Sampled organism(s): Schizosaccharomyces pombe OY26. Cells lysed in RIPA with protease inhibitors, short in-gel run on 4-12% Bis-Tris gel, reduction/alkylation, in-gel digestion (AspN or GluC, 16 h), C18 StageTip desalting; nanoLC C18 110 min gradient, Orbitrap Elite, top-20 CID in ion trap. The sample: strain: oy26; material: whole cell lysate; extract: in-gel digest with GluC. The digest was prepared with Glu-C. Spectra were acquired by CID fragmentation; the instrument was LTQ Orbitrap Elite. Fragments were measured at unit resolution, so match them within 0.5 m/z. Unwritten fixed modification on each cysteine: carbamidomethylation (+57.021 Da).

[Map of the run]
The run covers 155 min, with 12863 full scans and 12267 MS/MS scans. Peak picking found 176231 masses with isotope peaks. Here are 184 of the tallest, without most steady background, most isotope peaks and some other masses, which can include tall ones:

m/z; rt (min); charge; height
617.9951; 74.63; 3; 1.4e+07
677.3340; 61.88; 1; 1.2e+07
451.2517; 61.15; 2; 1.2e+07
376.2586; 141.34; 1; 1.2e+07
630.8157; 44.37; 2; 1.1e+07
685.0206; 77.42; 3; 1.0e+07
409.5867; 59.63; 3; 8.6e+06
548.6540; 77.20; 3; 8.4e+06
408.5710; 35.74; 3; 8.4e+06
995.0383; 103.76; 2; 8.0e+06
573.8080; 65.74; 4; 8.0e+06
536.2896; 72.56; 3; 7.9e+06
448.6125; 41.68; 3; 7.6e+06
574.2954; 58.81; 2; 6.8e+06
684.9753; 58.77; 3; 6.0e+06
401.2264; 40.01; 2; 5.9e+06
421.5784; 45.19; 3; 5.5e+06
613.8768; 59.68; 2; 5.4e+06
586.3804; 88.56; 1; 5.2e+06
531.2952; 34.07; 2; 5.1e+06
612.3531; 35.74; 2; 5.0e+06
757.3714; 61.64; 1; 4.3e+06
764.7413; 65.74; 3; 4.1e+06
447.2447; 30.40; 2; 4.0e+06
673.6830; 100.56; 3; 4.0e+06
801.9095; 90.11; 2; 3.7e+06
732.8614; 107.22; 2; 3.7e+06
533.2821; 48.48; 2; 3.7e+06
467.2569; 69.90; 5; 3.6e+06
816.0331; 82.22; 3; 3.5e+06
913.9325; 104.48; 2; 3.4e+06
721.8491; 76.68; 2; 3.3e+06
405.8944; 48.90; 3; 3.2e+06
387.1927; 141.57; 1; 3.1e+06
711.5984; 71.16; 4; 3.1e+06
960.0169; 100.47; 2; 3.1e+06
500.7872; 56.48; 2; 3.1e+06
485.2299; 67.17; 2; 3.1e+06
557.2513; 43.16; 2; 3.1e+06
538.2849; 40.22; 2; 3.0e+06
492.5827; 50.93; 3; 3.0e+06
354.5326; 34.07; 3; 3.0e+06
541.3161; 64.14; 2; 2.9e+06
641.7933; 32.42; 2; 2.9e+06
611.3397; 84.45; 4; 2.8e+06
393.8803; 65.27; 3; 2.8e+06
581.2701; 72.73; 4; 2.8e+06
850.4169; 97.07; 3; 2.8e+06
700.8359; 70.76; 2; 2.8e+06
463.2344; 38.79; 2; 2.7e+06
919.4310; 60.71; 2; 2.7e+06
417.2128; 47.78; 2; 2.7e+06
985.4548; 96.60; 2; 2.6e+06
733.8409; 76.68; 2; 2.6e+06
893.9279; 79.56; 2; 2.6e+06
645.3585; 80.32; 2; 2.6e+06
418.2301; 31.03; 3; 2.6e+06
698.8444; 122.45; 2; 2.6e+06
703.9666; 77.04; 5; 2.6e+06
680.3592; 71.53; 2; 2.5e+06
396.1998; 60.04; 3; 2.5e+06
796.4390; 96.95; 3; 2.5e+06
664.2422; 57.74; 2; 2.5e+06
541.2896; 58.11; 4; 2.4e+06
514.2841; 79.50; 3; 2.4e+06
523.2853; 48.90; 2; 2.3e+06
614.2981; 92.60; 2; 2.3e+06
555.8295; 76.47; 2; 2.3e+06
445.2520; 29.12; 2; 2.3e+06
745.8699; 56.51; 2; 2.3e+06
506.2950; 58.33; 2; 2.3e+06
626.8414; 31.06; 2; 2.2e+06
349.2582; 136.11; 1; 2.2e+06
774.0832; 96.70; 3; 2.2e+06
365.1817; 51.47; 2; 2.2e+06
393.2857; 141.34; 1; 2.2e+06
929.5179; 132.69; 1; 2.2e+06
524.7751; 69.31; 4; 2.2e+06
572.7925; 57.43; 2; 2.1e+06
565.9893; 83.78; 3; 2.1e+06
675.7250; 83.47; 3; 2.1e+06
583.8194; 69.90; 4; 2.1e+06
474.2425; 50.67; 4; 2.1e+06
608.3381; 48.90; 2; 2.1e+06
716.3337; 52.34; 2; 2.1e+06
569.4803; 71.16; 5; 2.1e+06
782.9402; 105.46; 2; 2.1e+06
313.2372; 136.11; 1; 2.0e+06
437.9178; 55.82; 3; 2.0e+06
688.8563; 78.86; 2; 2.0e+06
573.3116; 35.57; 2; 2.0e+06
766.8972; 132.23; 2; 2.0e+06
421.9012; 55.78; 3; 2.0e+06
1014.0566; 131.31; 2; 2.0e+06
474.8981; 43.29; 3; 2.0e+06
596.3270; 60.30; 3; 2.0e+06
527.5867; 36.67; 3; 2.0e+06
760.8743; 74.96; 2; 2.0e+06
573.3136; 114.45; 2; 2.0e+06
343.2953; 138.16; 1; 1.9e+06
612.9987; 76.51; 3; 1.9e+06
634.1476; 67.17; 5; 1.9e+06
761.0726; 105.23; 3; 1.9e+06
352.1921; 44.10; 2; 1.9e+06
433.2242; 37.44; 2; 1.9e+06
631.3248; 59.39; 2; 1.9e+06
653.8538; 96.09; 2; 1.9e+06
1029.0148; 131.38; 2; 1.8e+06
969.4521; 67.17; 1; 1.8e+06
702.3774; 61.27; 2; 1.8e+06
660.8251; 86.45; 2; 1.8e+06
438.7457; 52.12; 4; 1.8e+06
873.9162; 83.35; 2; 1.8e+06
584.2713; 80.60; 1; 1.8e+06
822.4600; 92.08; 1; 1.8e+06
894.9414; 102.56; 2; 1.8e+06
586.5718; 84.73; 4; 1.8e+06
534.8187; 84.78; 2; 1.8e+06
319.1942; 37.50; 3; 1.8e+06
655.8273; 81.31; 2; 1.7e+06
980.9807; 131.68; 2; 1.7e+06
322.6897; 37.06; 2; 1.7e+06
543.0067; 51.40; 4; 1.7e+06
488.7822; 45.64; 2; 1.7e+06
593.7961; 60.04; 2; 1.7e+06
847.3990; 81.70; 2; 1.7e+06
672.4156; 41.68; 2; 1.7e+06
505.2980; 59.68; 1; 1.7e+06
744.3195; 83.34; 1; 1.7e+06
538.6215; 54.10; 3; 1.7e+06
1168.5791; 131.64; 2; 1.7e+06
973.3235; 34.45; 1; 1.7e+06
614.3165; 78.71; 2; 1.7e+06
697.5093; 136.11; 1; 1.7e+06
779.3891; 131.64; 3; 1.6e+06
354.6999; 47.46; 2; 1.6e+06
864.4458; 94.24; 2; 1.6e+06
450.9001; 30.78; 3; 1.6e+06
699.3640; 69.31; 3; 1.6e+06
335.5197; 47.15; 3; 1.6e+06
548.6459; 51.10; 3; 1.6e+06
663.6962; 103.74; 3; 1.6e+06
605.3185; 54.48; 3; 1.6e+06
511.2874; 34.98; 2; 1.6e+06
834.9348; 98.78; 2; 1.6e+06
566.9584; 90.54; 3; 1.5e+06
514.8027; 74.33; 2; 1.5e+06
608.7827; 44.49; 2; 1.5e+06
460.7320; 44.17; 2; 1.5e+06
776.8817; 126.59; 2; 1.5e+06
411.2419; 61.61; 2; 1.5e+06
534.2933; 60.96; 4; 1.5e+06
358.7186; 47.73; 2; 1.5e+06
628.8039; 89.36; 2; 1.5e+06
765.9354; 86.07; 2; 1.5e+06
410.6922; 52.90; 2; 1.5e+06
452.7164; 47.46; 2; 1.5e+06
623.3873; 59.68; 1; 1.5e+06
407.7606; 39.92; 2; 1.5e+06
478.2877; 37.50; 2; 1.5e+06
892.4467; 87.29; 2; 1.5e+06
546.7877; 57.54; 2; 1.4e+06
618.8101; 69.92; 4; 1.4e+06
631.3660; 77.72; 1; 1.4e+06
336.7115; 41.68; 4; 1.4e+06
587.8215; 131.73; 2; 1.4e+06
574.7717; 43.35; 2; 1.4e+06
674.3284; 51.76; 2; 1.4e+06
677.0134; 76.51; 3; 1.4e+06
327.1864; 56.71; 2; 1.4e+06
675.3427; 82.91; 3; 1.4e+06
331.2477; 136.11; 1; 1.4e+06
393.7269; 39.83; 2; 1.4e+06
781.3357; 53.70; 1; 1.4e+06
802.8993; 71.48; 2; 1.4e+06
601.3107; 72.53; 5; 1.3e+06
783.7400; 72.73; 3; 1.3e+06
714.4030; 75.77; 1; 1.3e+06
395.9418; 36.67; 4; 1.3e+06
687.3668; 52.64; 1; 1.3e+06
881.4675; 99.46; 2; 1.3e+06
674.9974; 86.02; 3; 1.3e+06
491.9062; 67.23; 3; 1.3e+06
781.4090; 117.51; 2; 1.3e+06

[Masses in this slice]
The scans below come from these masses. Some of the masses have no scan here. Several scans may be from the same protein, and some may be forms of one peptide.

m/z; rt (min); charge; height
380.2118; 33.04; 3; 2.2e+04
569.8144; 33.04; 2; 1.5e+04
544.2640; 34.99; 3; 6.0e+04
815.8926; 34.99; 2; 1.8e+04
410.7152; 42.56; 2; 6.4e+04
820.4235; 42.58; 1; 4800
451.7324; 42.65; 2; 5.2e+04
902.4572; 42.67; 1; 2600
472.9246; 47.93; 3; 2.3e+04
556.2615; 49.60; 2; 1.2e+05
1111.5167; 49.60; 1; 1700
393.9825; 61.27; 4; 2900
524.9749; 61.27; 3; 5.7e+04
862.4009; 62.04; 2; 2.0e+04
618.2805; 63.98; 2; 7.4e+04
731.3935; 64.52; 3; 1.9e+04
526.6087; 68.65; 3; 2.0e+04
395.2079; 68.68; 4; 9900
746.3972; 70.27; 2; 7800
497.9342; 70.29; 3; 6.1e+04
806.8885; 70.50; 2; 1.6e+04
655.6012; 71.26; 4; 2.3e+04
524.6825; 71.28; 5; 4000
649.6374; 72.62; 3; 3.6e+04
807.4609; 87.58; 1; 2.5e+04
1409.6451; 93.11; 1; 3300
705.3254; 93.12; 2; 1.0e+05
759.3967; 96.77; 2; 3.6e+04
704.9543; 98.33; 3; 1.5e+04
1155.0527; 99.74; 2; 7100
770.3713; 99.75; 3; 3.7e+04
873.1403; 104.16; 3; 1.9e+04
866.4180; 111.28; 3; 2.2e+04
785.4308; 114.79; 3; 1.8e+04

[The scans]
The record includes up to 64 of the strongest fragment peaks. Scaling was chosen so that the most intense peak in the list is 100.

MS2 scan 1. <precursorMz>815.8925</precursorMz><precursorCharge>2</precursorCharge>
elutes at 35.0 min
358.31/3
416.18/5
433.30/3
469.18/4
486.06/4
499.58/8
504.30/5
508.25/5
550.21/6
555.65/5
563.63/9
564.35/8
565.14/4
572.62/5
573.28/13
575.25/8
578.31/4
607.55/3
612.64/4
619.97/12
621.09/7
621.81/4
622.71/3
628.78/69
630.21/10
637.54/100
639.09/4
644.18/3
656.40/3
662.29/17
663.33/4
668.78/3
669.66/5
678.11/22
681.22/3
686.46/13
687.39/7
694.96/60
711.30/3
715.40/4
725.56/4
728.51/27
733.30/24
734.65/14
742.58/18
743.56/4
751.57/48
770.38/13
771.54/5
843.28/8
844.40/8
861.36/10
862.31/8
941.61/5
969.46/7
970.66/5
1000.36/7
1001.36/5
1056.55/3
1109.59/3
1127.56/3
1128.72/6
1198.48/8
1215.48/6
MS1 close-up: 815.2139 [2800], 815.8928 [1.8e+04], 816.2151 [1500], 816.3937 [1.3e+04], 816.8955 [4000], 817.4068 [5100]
First choice: IEDQQRQASAAREE
ID confidence: 99%
Fragment ions: 433.30 (y3); 504.30 (y4); 575.25 (y5); 662.29 (y6); 733.30 (y7); 861.36 (y8); 573.28 (y10 2+); 637.54 (y11 2+); 694.96 (y12 2+); 770.38 (b6); 969.46 (b8); 1056.55 (b9); 1198.48 (b11); 678.11 (b12 2+); 742.58 (b13 2+); 416.18 (y3-NH3); 644.18 (y6-H2O); 715.40 (y7-H2O); 843.28 (y8-H2O); 844.40 (y8-NH3); 1000.36 (y9-NH3); 469.18 (b4-NH3); 1109.59 (b10-H2O); 663.33 (y6 iso1); 771.54 (b6 iso1); 1001.36 (y9-NH3 iso1)

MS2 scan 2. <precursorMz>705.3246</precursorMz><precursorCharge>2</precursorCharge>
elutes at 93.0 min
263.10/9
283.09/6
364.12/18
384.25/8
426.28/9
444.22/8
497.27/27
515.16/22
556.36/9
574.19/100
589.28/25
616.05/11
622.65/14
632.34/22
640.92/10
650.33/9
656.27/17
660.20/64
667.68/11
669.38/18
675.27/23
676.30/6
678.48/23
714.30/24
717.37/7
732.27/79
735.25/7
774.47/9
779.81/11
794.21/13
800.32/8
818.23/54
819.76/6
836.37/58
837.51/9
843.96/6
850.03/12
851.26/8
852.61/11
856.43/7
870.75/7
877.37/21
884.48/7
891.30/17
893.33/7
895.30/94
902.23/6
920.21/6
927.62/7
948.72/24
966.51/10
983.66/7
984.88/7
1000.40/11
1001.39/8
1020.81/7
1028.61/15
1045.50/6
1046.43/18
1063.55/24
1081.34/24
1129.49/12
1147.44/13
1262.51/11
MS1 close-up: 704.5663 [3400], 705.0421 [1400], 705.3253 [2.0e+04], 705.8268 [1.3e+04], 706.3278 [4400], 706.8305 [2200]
First choice: GASIDAYGTPLTDE
ID confidence: 99%
Fragment ions: 263.10 (y2); 364.12 (y3); 574.19 (y5); 675.27 (y6); 732.27 (y7); 895.30 (y8); 966.51 (y9); 1081.34 (y10); 444.22 (b5); 515.16 (b6); 735.25 (b8); 836.37 (b9); 1046.43 (b11); 1147.44 (b12); 1262.51 (b13); 714.30 (y7-H2O); 660.20 (b7-H2O); 717.37 (b8-H2O); 818.23 (b9-H2O); 1129.49 (b12-H2O); 676.30 (y6 iso1); 837.51 (b9 iso1)

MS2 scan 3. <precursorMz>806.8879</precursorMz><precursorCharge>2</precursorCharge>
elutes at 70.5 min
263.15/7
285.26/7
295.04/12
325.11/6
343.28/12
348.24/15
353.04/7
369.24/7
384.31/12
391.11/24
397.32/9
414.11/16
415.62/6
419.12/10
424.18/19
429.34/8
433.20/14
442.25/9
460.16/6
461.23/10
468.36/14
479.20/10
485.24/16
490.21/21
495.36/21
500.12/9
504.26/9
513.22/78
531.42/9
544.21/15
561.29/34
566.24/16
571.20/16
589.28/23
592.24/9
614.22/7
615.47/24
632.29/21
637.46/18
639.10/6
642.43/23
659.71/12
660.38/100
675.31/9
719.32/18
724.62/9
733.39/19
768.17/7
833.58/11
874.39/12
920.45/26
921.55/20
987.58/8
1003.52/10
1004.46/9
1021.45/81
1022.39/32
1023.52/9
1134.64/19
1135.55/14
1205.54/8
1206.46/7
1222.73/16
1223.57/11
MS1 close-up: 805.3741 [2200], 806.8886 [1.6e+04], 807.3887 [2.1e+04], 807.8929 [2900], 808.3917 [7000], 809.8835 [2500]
First choice: LDSYITSNSQLKDE
ID confidence: 99%
Fragment ions: 263.15 (y2); 391.11 (y3); 504.26 (y4); 632.29 (y5); 719.32 (y6); 920.45 (y8); 1021.45 (y9); 1134.64 (y10); 479.20 (b4); 592.24 (b5); 614.22 (y5-H2O); 675.31 (b6-H2O); 1205.54 (b11-NH3); 1022.39 (y9 iso1); 1135.55 (y10 iso1); 1206.46 (b11-NH3 iso1)

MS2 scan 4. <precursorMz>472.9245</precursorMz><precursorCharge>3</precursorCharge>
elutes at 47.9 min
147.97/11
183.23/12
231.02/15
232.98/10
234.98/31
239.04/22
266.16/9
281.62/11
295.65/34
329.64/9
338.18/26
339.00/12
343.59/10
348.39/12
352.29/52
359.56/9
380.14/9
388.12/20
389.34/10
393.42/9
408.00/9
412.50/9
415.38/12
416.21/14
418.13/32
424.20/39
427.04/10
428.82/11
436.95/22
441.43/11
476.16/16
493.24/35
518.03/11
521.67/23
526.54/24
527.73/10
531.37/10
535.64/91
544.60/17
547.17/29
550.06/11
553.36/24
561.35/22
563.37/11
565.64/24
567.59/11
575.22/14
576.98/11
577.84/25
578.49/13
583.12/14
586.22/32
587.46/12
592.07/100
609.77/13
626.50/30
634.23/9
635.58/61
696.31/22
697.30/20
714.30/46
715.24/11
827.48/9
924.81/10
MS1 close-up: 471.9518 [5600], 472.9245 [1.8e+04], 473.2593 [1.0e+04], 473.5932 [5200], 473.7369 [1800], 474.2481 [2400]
First choice: KHNLPIQTHISE
ID confidence: 99%
Fragment ions: 147.97 (y1); 234.98 (y2); 586.22 (y5); 714.30 (y6); 827.48 (y7); 266.16 (b2); 380.14 (b3); 493.24 (b4); 295.65 (b5 2+); 416.21 (b7 2+); 535.64 (b9 2+); 592.07 (b10 2+); 635.58 (b11 2+); 424.20 (b11 3+); 626.50 (b11-H2O 2+); 352.29 (b6 2+ or a3); 715.24 (y6 iso1)

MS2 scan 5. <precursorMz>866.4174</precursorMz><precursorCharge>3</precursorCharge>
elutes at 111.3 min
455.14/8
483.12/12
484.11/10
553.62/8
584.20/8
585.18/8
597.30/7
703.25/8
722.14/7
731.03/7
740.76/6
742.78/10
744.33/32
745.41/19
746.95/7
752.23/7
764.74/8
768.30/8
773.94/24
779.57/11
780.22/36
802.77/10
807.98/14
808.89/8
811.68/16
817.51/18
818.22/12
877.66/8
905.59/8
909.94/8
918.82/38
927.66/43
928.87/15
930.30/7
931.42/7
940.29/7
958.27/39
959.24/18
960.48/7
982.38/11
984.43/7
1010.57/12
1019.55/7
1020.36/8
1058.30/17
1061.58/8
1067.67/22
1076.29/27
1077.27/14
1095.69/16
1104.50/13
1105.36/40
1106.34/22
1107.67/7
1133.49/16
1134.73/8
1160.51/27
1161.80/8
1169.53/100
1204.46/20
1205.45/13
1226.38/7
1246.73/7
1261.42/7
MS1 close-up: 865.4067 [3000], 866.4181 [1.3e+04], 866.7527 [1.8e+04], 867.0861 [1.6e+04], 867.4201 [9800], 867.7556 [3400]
First choice: (ac)-MDGHTCDVFVGKLIHTPSLGELE
ID confidence: 99%
Fragment ions: 744.33 (y7); 982.38 (y9); 746.95 (y14 2+); 1058.30 (y19 2+); 483.12 (b4); 584.20 (b5); 958.27 (b8); 1105.36 (b9); 1204.46 (b10); 1261.42 (b11); 585.18 (b15 3+); 1019.55 (b18 2+); 1076.29 (b19 2+); 1104.50 (b20 2+); 1169.53 (b21 2+); 940.29 (b8-H2O); 742.78 (b13-H2O 2+); 1010.57 (b18-H2O 2+); 455.14 (a4); 930.30 (a8); 927.66 (y17 2+ or b16 2+); 1095.69 (b20-H2O 2+ or y10); 1160.51 (b21-NH3 2+ or b21-H2O 2+); 745.41 (y7 iso1); 959.24 (b8 iso1); 1106.34 (b9 iso1); 1205.45 (b10 iso1)

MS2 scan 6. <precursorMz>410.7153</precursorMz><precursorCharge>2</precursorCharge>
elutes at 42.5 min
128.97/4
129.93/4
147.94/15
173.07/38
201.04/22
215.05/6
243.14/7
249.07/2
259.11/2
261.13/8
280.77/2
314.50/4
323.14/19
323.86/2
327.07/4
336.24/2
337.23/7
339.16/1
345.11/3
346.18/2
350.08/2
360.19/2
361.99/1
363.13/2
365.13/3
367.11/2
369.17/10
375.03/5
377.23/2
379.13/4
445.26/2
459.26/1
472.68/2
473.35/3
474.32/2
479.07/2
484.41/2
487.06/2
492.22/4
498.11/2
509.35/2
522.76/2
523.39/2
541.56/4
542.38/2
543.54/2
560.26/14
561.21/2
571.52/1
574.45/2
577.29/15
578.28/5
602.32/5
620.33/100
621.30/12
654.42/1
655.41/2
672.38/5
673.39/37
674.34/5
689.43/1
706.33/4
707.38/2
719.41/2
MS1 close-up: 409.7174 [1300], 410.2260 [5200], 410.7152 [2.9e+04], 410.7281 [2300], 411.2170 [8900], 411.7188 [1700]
First choice: TVKACLE
ID confidence: 98%
Fragment ions: 147.94 (y1); 261.13 (y2); 492.22 (y4); 620.33 (y5); 719.41 (y6); 360.19 (y6 2+); 201.04 (b2); 560.26 (b5); 673.39 (b6); 243.14 (y2-H2O); 602.32 (y5-H2O); 173.07 (a2); 561.21 (b5 iso1); 621.30 (y5 iso1); 674.34 (b6 iso1)

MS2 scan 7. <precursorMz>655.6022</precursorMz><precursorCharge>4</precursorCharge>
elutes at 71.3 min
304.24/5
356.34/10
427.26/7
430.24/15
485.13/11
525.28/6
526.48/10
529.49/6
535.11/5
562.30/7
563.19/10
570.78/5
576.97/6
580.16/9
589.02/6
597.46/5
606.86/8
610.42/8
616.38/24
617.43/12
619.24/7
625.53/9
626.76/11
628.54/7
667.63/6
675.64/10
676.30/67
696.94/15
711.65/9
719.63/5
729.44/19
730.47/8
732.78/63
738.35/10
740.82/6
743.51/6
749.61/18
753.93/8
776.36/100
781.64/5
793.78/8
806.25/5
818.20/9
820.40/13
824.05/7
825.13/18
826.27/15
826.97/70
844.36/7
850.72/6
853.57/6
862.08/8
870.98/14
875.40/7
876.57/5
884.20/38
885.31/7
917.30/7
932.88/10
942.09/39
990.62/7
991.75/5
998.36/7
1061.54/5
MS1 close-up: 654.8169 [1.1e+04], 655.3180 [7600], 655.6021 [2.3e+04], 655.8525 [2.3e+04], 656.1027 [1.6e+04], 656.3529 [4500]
First choice: AAVRKVLDDTSIGGRGLYTRDLGGE
ID confidence: 99%
Fragment ions: 676.30 (y13 2+); 732.78 (y14 2+); 776.36 (y15 2+); 884.20 (y17 2+); 998.36 (y19 2+); 526.48 (b5); 625.53 (b6); 853.57 (b8); 485.13 (b9 2+); 825.13 (b24 3+); 729.44 (y7-H2O)

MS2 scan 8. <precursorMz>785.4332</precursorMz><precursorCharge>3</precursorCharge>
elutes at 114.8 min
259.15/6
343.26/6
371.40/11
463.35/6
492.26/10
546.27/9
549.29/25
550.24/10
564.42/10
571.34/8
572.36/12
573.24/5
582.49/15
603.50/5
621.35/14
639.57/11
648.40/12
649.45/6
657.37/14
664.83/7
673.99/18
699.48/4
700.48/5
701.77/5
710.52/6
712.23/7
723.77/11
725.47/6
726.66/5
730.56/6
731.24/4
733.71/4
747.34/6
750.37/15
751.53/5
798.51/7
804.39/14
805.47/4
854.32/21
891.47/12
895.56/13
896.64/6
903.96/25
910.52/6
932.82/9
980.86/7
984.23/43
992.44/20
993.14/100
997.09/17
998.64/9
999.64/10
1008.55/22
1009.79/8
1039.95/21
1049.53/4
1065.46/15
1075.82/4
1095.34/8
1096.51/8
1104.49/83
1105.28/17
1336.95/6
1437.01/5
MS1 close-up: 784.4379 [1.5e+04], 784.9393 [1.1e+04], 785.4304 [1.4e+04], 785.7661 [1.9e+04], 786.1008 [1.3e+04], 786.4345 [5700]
First choice: ASVIPGSLGLLPSASLSGVVGKSEE
ID confidence: 99%
Fragment ions: 492.26 (y4); 549.29 (y5); 648.40 (y6); 747.34 (y7); 891.47 (y9); 546.27 (y11 2+); 673.99 (y14 2+); 730.56 (y15 2+); 992.44 (y21 2+); 371.40 (b4); 725.47 (b8); 895.56 (b10); 1008.55 (b11); 854.32 (b19 2+); 903.96 (b20 2+); 1104.49 (b24 2+); 259.15 (y2-H2O); 664.83 (y14-H2O 2+); 1095.34 (b24-H2O 2+); 343.26 (a4); 804.39 (y8 or b18 2+); 1039.95 (b23 2+ or y22-H2O 2+); 550.24 (y5 iso1); 649.45 (y6 iso1); 896.64 (b10 iso1)

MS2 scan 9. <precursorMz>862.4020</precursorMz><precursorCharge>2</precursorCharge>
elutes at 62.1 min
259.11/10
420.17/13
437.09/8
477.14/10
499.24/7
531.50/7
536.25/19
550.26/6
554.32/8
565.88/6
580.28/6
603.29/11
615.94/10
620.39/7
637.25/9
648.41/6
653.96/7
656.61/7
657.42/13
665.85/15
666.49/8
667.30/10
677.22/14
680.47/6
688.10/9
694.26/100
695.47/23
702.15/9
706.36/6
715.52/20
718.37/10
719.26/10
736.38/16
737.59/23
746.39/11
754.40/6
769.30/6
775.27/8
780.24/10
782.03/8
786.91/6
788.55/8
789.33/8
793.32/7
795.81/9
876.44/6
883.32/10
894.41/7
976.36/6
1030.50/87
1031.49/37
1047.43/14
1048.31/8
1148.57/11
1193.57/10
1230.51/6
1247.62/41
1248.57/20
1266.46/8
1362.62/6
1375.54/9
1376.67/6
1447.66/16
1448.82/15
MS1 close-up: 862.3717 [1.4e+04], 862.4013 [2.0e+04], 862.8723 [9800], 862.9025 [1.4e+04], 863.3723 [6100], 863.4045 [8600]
First choice: NCKGAYPANATVTVEE
ID confidence: 99%
Fragment ions: 477.14 (y4); 1030.50 (y10); 1193.57 (y11); 694.26 (b6); 976.36 (b9); 1047.43 (b10); 1148.57 (b11); 1247.62 (b12); 1447.66 (b14); 259.11 (y2-H2O); 1230.51 (b12-NH3); 677.22 (b6-NH3 or y6); 1031.49 (y10 iso1); 1048.31 (b10 iso1); 1248.57 (b12 iso1); 1448.82 (b14 iso1)

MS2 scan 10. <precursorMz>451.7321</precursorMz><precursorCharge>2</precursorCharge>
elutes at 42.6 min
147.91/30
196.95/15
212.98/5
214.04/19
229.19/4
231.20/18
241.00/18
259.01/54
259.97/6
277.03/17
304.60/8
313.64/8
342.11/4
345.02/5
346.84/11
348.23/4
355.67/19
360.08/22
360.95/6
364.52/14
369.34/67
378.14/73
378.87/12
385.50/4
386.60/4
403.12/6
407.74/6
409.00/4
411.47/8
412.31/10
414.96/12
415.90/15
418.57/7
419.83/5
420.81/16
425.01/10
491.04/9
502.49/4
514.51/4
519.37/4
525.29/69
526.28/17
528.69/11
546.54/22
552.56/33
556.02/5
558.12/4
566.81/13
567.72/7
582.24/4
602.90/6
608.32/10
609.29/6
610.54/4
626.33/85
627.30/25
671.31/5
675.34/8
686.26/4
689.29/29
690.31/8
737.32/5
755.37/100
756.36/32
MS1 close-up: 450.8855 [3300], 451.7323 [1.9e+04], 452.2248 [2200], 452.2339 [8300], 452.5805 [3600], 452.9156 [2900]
First choice: GRPTLTEE
ID confidence: 99%
Fragment ions: 147.91 (y1); 277.03 (y2); 378.14 (y3); 689.29 (y6); 214.04 (b2); 412.31 (b4); 525.29 (b5); 626.33 (b6); 755.37 (b7); 259.01 (y2-H2O); 360.08 (y3-H2O); 671.31 (y6-H2O); 608.32 (b6-H2O); 737.32 (b7-H2O); 360.95 (y3-H2O iso1); 526.28 (b5 iso1); 627.30 (b6 iso1); 690.31 (y6 iso1); 756.36 (b7 iso1)

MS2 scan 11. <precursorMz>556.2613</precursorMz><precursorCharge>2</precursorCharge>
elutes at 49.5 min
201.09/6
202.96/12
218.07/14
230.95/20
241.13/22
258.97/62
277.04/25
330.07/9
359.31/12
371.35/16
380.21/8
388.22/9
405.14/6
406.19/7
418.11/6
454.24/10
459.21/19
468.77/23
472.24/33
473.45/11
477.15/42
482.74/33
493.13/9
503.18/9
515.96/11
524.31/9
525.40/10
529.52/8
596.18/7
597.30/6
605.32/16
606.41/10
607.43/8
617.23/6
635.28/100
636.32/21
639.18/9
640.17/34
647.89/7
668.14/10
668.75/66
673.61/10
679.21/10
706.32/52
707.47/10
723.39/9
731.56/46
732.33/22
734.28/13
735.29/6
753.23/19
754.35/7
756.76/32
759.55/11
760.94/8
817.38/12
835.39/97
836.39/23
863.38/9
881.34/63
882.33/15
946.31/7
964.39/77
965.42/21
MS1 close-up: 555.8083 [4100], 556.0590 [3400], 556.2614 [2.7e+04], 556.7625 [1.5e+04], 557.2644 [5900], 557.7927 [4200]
First choice: TEKLYAEEE
ID confidence: 99%
Fragment ions: 277.04 (y2); 406.19 (y3); 477.15 (y4); 640.17 (y5); 753.23 (y6); 881.34 (y7); 230.95 (b2); 472.24 (b4); 635.28 (b5); 706.32 (b6); 835.39 (b7); 418.11 (b7 2+); 964.39 (b8); 482.74 (b8 2+); 863.38 (y7-H2O); 454.24 (b4-H2O); 617.23 (b5-H2O); 817.38 (b7-H2O); 946.31 (b8-H2O); 202.96 (a2); 636.32 (b5 iso1); 707.47 (b6 iso1); 754.35 (y6 iso1); 836.39 (b7 iso1); 882.33 (y7 iso1); 965.42 (b8 iso1)

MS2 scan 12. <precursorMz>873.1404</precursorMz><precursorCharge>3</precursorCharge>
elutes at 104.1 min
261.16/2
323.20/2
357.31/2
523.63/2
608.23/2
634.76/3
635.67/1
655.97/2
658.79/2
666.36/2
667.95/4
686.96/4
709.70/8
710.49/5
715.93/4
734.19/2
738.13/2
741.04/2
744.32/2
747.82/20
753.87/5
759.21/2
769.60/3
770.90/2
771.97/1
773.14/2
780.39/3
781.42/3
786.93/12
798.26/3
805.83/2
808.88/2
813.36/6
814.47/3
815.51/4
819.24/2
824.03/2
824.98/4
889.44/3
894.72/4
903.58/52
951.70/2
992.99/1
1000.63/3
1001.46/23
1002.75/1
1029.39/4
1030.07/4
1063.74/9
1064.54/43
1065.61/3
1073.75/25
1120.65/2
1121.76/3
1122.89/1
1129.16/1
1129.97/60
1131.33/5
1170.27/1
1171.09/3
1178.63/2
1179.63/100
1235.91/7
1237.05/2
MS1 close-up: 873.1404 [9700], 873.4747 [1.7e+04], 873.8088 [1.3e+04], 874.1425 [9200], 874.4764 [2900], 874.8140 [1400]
First choice: GLGFSSKKQLPAYCGPLPVGSLVLE
ID confidence: 99%
Fragment ions: 261.16 (y2); 813.36 (y8); 769.60 (b14 2+); 1001.46 (b19 2+); 1129.97 (b22 2+); 1179.63 (b23 2+); 1235.91 (b24 2+); 747.82 (b22-H2O 3+ or b22-NH3 3+); 1063.74 (y11-NH3 or b21-H2O 2+); 814.47 (y8 iso1)

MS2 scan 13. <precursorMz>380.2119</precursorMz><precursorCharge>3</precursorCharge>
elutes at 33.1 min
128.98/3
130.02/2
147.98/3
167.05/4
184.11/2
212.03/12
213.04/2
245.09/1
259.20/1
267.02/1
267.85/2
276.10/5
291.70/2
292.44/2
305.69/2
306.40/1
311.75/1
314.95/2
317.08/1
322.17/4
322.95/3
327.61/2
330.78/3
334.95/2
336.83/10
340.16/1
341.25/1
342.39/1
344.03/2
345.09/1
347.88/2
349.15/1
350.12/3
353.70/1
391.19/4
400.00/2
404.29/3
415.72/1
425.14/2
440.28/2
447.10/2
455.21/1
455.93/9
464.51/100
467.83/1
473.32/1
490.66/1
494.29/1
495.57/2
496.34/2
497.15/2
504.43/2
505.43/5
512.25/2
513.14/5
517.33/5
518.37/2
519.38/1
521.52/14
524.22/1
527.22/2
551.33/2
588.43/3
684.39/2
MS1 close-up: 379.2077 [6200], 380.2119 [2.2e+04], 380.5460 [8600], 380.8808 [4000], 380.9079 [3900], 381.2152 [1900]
First choice: PNPNQAIKKE
ID confidence: 99%
Fragment ions: 147.98 (y1); 404.29 (y3); 517.33 (y4); 588.43 (y5); 464.51 (y8 2+); 521.52 (y9 2+); 212.03 (b2); 184.11 (a2); 518.37 (y4 iso1)

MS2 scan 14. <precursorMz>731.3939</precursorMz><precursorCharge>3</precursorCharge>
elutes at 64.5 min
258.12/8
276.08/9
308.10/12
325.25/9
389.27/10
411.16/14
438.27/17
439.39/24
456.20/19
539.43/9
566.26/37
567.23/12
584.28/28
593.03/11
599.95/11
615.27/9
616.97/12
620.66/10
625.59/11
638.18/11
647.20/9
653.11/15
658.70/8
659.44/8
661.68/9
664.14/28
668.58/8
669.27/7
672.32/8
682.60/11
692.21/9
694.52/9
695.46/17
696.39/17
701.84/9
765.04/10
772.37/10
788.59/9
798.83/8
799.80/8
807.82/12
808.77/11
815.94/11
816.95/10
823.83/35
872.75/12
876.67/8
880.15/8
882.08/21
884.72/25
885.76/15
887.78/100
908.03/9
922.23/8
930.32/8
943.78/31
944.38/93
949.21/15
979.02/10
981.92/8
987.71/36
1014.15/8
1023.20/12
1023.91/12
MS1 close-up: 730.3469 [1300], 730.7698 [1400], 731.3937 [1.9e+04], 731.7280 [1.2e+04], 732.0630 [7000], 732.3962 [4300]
First choice: (ac)-TSEAPRVKNKNPAPIQISAE
ID confidence: 75%
Fragment ions: 584.28 (y11 2+); 981.92 (y18 2+); 823.83 (b15 2+); 887.78 (b16 2+); 944.38 (b17 2+); 987.71 (b18 2+); 658.70 (b18 3+); 1023.20 (b19 2+); 1014.15 (b19-H2O 2+)

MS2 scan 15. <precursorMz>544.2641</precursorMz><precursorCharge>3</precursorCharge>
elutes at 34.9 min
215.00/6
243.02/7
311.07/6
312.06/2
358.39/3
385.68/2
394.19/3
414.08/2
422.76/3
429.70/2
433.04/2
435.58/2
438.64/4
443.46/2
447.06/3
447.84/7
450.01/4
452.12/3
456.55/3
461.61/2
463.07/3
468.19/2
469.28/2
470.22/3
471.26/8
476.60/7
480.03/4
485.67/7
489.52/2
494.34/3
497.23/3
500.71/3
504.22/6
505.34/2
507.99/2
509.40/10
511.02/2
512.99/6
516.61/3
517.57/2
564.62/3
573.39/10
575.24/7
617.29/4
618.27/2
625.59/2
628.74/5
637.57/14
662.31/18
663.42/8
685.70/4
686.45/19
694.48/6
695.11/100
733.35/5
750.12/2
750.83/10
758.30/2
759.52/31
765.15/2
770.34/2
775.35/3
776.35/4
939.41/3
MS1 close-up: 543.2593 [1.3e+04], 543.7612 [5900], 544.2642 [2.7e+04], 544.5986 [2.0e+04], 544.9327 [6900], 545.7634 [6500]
Same neutral mass as scan 1, at another charge and at about the same time. Recurring here: that scan's b6, y4, y5, y6, y7, y10 2+, y11 2+ and y12 2+.
First choice: IEDQQRQASAAREE
ID confidence: 99%
Fragment ions: 504.22 (y4); 575.24 (y5); 662.31 (y6); 733.35 (y7); 509.40 (y9 2+); 573.39 (y10 2+); 637.57 (y11 2+); 695.11 (y12 2+); 759.52 (y13 2+); 770.34 (b6); 750.83 (y13-NH3 2+ or y13-H2O 2+); 505.34 (y4 iso1); 663.42 (y6 iso1)

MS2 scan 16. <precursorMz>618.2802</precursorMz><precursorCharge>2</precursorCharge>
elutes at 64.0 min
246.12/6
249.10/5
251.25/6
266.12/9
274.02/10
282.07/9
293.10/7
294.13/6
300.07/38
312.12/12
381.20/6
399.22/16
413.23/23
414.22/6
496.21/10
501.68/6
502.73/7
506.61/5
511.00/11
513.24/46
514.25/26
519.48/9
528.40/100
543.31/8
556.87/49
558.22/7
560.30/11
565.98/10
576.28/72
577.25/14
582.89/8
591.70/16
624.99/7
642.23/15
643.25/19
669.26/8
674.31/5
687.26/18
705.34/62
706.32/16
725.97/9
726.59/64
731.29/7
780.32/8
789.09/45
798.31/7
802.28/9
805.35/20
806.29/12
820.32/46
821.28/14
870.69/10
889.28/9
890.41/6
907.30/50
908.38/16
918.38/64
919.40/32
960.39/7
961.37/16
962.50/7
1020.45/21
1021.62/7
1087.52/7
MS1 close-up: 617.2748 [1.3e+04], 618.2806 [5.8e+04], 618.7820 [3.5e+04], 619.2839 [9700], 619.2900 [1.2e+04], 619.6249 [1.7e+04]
First choice: QSLSDEYIHGS
ID confidence: 99%
Fragment ions: 300.07 (y3); 413.23 (y4); 576.28 (y5); 705.34 (y6); 820.32 (y7); 907.30 (y8); 1020.45 (y9); 511.00 (y9 2+); 565.98 (b10 2+); 282.07 (y3-H2O); 558.22 (y5-H2O); 687.26 (y6-H2O); 802.28 (y7-H2O); 501.68 (y9-H2O 2+); 312.12 (b3-NH3); 399.22 (b4-NH3); 513.24 (b5-H2O); 642.23 (b6-H2O); 643.25 (b6-NH3); 805.35 (b7-H2O); 918.38 (b8-H2O); 414.22 (y4 iso1); 577.25 (y5 iso1); 706.32 (y6 iso1); 821.28 (y7 iso1); 908.38 (y8 iso1); 919.40 (b8-H2O iso1); 1021.62 (y9 iso1)

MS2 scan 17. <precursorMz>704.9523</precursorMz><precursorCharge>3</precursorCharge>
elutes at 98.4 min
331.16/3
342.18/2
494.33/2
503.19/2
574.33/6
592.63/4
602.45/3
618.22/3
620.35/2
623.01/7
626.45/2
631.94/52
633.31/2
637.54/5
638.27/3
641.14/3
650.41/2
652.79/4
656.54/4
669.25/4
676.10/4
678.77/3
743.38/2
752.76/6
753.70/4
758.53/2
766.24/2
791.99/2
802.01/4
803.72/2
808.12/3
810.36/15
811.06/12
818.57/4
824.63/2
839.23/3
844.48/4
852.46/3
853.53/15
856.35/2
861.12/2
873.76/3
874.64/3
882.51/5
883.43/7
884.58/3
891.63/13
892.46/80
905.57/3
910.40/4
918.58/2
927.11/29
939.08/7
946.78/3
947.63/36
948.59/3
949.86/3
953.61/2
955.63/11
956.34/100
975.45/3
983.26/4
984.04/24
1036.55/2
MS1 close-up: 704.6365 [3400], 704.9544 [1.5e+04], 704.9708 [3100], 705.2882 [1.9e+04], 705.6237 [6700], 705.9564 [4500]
First choice: no confident match

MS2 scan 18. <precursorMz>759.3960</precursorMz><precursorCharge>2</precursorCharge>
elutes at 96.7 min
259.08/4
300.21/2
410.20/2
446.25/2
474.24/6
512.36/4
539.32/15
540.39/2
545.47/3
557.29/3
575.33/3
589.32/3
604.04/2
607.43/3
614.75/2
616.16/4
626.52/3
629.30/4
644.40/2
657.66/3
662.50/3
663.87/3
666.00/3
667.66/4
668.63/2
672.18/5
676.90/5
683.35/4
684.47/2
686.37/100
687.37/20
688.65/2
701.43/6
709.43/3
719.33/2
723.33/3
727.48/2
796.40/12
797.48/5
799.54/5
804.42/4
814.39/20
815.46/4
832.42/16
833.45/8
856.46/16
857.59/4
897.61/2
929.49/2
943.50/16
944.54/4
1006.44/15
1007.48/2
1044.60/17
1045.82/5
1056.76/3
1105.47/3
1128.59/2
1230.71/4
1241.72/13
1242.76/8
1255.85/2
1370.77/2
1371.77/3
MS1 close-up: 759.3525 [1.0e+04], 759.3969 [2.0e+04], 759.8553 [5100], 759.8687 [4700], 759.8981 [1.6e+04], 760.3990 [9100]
First choice: SSLWTSGIPKALEE
ID confidence: 99%
Fragment ions: 589.32 (y5); 686.37 (y6); 799.54 (y7); 856.46 (y8); 943.50 (y9); 1044.60 (y10); 1230.71 (y11); 474.24 (b4); 575.33 (b5); 719.33 (b7); 832.42 (b8); 929.49 (b9); 1128.59 (b11); 1241.72 (b12); 1370.77 (b13); 259.08 (y2-H2O); 557.29 (b5-H2O); 644.40 (b6-H2O); 701.43 (b7-H2O); 814.39 (b8-H2O); 446.25 (a4); 804.42 (a8); 687.37 (y6 iso1); 815.46 (b8-H2O iso1); 833.45 (b8 iso1); 857.59 (y8 iso1); 944.54 (y9 iso1); 1242.76 (b12 iso1)

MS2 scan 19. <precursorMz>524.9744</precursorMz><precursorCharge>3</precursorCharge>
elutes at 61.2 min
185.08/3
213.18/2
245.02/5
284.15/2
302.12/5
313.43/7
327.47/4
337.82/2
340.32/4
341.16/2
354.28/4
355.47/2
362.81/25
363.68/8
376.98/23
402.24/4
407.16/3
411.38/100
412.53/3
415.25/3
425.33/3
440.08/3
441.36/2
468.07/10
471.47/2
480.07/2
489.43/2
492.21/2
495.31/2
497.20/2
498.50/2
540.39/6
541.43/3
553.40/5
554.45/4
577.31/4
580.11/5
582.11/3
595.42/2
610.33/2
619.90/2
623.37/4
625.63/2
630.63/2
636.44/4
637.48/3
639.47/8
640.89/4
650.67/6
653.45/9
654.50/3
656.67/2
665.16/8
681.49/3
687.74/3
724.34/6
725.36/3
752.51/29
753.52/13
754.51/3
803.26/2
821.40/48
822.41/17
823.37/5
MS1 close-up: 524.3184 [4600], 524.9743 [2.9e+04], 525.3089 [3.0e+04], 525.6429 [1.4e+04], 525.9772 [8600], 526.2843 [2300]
First choice: AKKIVVLPGDHIGPE
ID confidence: 99%
Fragment ions: 245.02 (y2); 302.12 (y3); 415.25 (y4); 724.34 (y7); 362.81 (y7 2+); 821.40 (y8); 411.38 (y8 2+); 468.07 (y9 2+); 623.37 (y12 2+); 441.36 (b4); 540.39 (b5); 639.47 (b6); 752.51 (b7); 376.98 (b7 2+); 425.33 (b8 2+); 636.44 (b12 2+); 665.16 (b13 2+); 541.43 (b5 iso1); 725.36 (y7 iso1); 753.52 (b7 iso1); 822.41 (y8 iso1)

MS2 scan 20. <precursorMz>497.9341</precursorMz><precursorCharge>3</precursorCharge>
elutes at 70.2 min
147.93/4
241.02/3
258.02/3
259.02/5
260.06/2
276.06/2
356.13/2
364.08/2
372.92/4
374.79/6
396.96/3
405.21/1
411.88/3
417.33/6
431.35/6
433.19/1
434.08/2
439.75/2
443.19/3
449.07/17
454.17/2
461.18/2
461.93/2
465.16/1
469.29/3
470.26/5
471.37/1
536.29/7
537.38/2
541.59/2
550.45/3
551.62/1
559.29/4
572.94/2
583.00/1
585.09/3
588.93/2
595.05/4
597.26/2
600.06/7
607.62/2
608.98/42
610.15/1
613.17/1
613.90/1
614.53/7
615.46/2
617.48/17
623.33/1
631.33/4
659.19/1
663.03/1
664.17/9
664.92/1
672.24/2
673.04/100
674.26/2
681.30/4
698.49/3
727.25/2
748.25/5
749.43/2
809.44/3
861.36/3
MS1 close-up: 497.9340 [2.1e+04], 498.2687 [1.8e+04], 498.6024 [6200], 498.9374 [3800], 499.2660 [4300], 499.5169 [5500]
First choice: MKIYPDLKQVQE
ID confidence: 99%
Fragment ions: 147.93 (y1); 631.33 (y5); 536.29 (b4); 748.25 (b6); 861.36 (b7); 431.35 (b7 2+); 559.29 (b9 2+); 608.98 (b10 2+); 673.04 (b11 2+); 449.07 (b11 3+); 258.02 (y2-H2O); 259.02 (y2-NH3); 664.17 (b11-H2O 2+ or b11-NH3 2+); 537.38 (b4 iso1); 749.43 (b6 iso1)

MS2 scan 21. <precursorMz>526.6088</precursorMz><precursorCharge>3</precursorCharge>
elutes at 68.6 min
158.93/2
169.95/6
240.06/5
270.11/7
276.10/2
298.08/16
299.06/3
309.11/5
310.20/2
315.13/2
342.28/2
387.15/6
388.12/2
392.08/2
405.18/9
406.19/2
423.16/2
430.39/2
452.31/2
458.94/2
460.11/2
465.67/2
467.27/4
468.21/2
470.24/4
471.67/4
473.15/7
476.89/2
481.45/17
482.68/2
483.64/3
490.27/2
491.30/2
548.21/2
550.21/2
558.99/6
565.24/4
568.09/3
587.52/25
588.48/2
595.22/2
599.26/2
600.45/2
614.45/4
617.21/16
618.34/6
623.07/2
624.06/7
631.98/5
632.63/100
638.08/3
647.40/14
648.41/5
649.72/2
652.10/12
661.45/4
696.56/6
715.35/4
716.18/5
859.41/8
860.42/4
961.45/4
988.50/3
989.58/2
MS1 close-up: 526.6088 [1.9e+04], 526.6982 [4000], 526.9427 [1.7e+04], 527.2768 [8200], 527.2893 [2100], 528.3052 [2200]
First choice: WKPRFFVPDEKE
ID confidence: 99%
Fragment ions: 276.10 (y2); 405.18 (y3); 617.21 (y5); 632.63 (y10 2+); 696.56 (y11 2+); 315.13 (b2); 715.35 (b5); 961.45 (b7); 481.45 (b7 2+); 587.52 (b9 2+); 652.10 (b10 2+); 387.15 (y3-H2O); 298.08 (b2-NH3); 388.12 (y3-H2O iso1); 406.19 (y3 iso1); 618.34 (y5 iso1)

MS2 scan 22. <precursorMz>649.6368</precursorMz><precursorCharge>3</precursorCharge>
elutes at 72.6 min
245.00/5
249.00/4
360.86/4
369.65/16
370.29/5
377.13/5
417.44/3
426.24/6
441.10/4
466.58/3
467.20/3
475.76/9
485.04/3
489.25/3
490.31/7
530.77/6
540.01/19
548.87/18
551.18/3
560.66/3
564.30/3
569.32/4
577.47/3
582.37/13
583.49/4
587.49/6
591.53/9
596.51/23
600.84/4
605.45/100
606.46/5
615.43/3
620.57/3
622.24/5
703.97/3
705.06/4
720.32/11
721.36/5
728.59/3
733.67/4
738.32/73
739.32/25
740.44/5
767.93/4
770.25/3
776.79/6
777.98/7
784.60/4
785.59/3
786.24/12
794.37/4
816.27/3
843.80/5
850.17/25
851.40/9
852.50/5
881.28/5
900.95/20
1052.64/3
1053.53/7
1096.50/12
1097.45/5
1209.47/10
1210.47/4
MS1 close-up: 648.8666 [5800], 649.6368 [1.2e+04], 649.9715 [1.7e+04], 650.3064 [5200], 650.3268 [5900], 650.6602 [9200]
First choice: DHTLDPDSSQLPTYKTE
ID confidence: 99%
Fragment ions: 249.00 (y2); 377.13 (y3); 738.32 (y6); 369.65 (y6 2+); 490.31 (y8 2+); 577.47 (y10 2+); 467.20 (b4); 582.37 (b5); 794.37 (b7); 881.28 (b8); 441.10 (b8 2+); 1096.50 (b10); 548.87 (b10 2+); 1209.47 (b11); 605.45 (b11 2+); 786.24 (b14 2+); 850.17 (b15 2+); 720.32 (y6-H2O); 475.76 (b9-H2O 2+); 596.51 (b11-H2O 2+); 540.01 (y4 or b10-H2O 2+); 583.49 (b5 iso1); 739.32 (y6 iso1); 1097.45 (b10 iso1); 1210.47 (b11 iso1)

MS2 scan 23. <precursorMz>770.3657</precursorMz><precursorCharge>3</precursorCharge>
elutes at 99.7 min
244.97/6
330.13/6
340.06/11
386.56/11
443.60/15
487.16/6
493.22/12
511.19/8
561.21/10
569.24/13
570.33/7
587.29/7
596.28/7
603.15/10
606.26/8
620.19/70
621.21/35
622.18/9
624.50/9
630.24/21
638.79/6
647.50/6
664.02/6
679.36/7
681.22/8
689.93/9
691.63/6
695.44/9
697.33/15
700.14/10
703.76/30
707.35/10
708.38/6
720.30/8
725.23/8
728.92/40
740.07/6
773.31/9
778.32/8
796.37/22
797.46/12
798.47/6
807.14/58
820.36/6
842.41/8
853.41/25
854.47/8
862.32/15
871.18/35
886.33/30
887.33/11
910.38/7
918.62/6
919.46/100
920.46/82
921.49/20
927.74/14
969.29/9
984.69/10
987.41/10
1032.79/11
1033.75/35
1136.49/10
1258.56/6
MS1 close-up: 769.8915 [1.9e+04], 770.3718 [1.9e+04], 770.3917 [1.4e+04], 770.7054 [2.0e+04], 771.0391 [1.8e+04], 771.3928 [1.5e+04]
First choice: ADGVLLGAVGGPEWTNPNCRPE
ID confidence: 90%
Fragment ions: 244.97 (y2); 561.21 (y4); 386.56 (y6 2+); 886.33 (y7); 443.60 (y7 2+); 987.41 (y8); 587.29 (y9 2+); 700.14 (y11 2+); 728.92 (y12 2+); 807.14 (y14 2+); 842.41 (y15 2+); 871.18 (y16 2+); 927.74 (y17 2+); 1033.75 (y19 2+); 569.24 (b6); 697.33 (b8); 796.37 (b9); 853.41 (b10); 910.38 (b11); 1136.49 (b13); 969.29 (y8-H2O); 679.36 (b8-H2O); 778.32 (b9-H2O); 862.32 (y16-NH3 2+ or y16-H2O 2+); 797.46 (b9 iso1); 854.47 (b10 iso1); 887.33 (y7 iso1)

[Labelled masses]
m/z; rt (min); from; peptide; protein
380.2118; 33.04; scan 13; PNPNQAIKKE; obp1
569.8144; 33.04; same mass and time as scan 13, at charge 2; PNPNQAIKKE; obp1
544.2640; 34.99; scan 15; IEDQQRQASAAREE; obp1
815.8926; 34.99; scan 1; IEDQQRQASAAREE; obp1
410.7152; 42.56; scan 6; TVKACLE; leu1
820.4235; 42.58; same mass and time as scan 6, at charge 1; TVKACLE; leu1
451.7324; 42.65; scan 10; GRPTLTEE; obp1
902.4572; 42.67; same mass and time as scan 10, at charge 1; GRPTLTEE; obp1
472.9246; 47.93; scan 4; KHNLPIQTHISE; SPCC1672.03c
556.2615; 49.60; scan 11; TEKLYAEEE; trp3
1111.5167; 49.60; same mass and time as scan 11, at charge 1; TEKLYAEEE; trp3
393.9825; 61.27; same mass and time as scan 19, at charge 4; AKKIVVLPGDHIGPE; leu1
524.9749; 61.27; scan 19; AKKIVVLPGDHIGPE; leu1
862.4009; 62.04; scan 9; NCKGAYPANATVTVEE; SPCC1672.03c
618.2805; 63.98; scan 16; QSLSDEYIHGS; obp1
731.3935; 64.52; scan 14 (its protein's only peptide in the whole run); (ac)-TSEAPRVKNKNPAPIQISAE (uncertain); cwf4, if the peptide is right (rests on one peptide)
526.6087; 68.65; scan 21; WKPRFFVPDEKE; obp1
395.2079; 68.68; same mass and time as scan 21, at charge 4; WKPRFFVPDEKE; obp1
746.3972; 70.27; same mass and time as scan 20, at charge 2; MKIYPDLKQVQE; trp3
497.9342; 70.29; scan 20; MKIYPDLKQVQE; trp3
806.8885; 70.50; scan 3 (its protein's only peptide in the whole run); LDSYITSNSQLKDE; SPAC27D7.02c (rests on one peptide)
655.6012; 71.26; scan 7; AAVRKVLDDTSIGGRGLYTRDLGGE; leu1
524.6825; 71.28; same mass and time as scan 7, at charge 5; AAVRKVLDDTSIGGRGLYTRDLGGE; leu1
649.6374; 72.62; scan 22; DHTLDPDSSQLPTYKTE; obp1
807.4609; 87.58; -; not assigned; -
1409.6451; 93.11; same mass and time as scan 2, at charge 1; GASIDAYGTPLTDE; leu1
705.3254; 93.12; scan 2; GASIDAYGTPLTDE; leu1
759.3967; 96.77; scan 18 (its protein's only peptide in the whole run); SSLWTSGIPKALEE; pka1 (rests on one peptide)
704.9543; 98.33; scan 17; not assigned; -
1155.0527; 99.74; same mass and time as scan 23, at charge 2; ADGVLLGAVGGPEWTNPNCRPE; leu1
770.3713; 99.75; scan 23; ADGVLLGAVGGPEWTNPNCRPE; leu1
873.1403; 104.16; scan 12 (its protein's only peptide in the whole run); GLGFSSKKQLPAYCGPLPVGSLVLE; plg7 (rests on one peptide)
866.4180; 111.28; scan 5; (ac)-MDGHTCDVFVGKLIHTPSLGELE; SPCC1672.03c
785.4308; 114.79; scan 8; ASVIPGSLGLLPSASLSGVVGKSEE; leu1

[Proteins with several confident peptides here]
- Scans 1, 10, 13, 15, 16, 21 and 22: 6 peptides of Oxysterol-binding protein-like protein 1 (obp1, O94512). These scans cover residues 2-11, 144-160, 462-475, 480-499 and 506-516 of its 516 residues.
- Scans 2, 6, 7, 8, 19 and 23: 6 peptides of 3-isopropylmalate dehydrogenase (leu1, P18869). These scans cover residues 3-17, 47-89, 255-279 and 329-353 of its 371 residues.
- Scans 4, 5 and 9: 3 peptides of Probable guanine deaminase (SPCC1672.03c, O14057). These scans cover residues 1-23, 231-242 and 507-522 of its 527 residues.
- Scans 11 and 20: 2 peptides of Probable anthranilate synthase component 1 (trp3, O94582). These scans cover residues 1-12 and 477-485 of its 489 residues.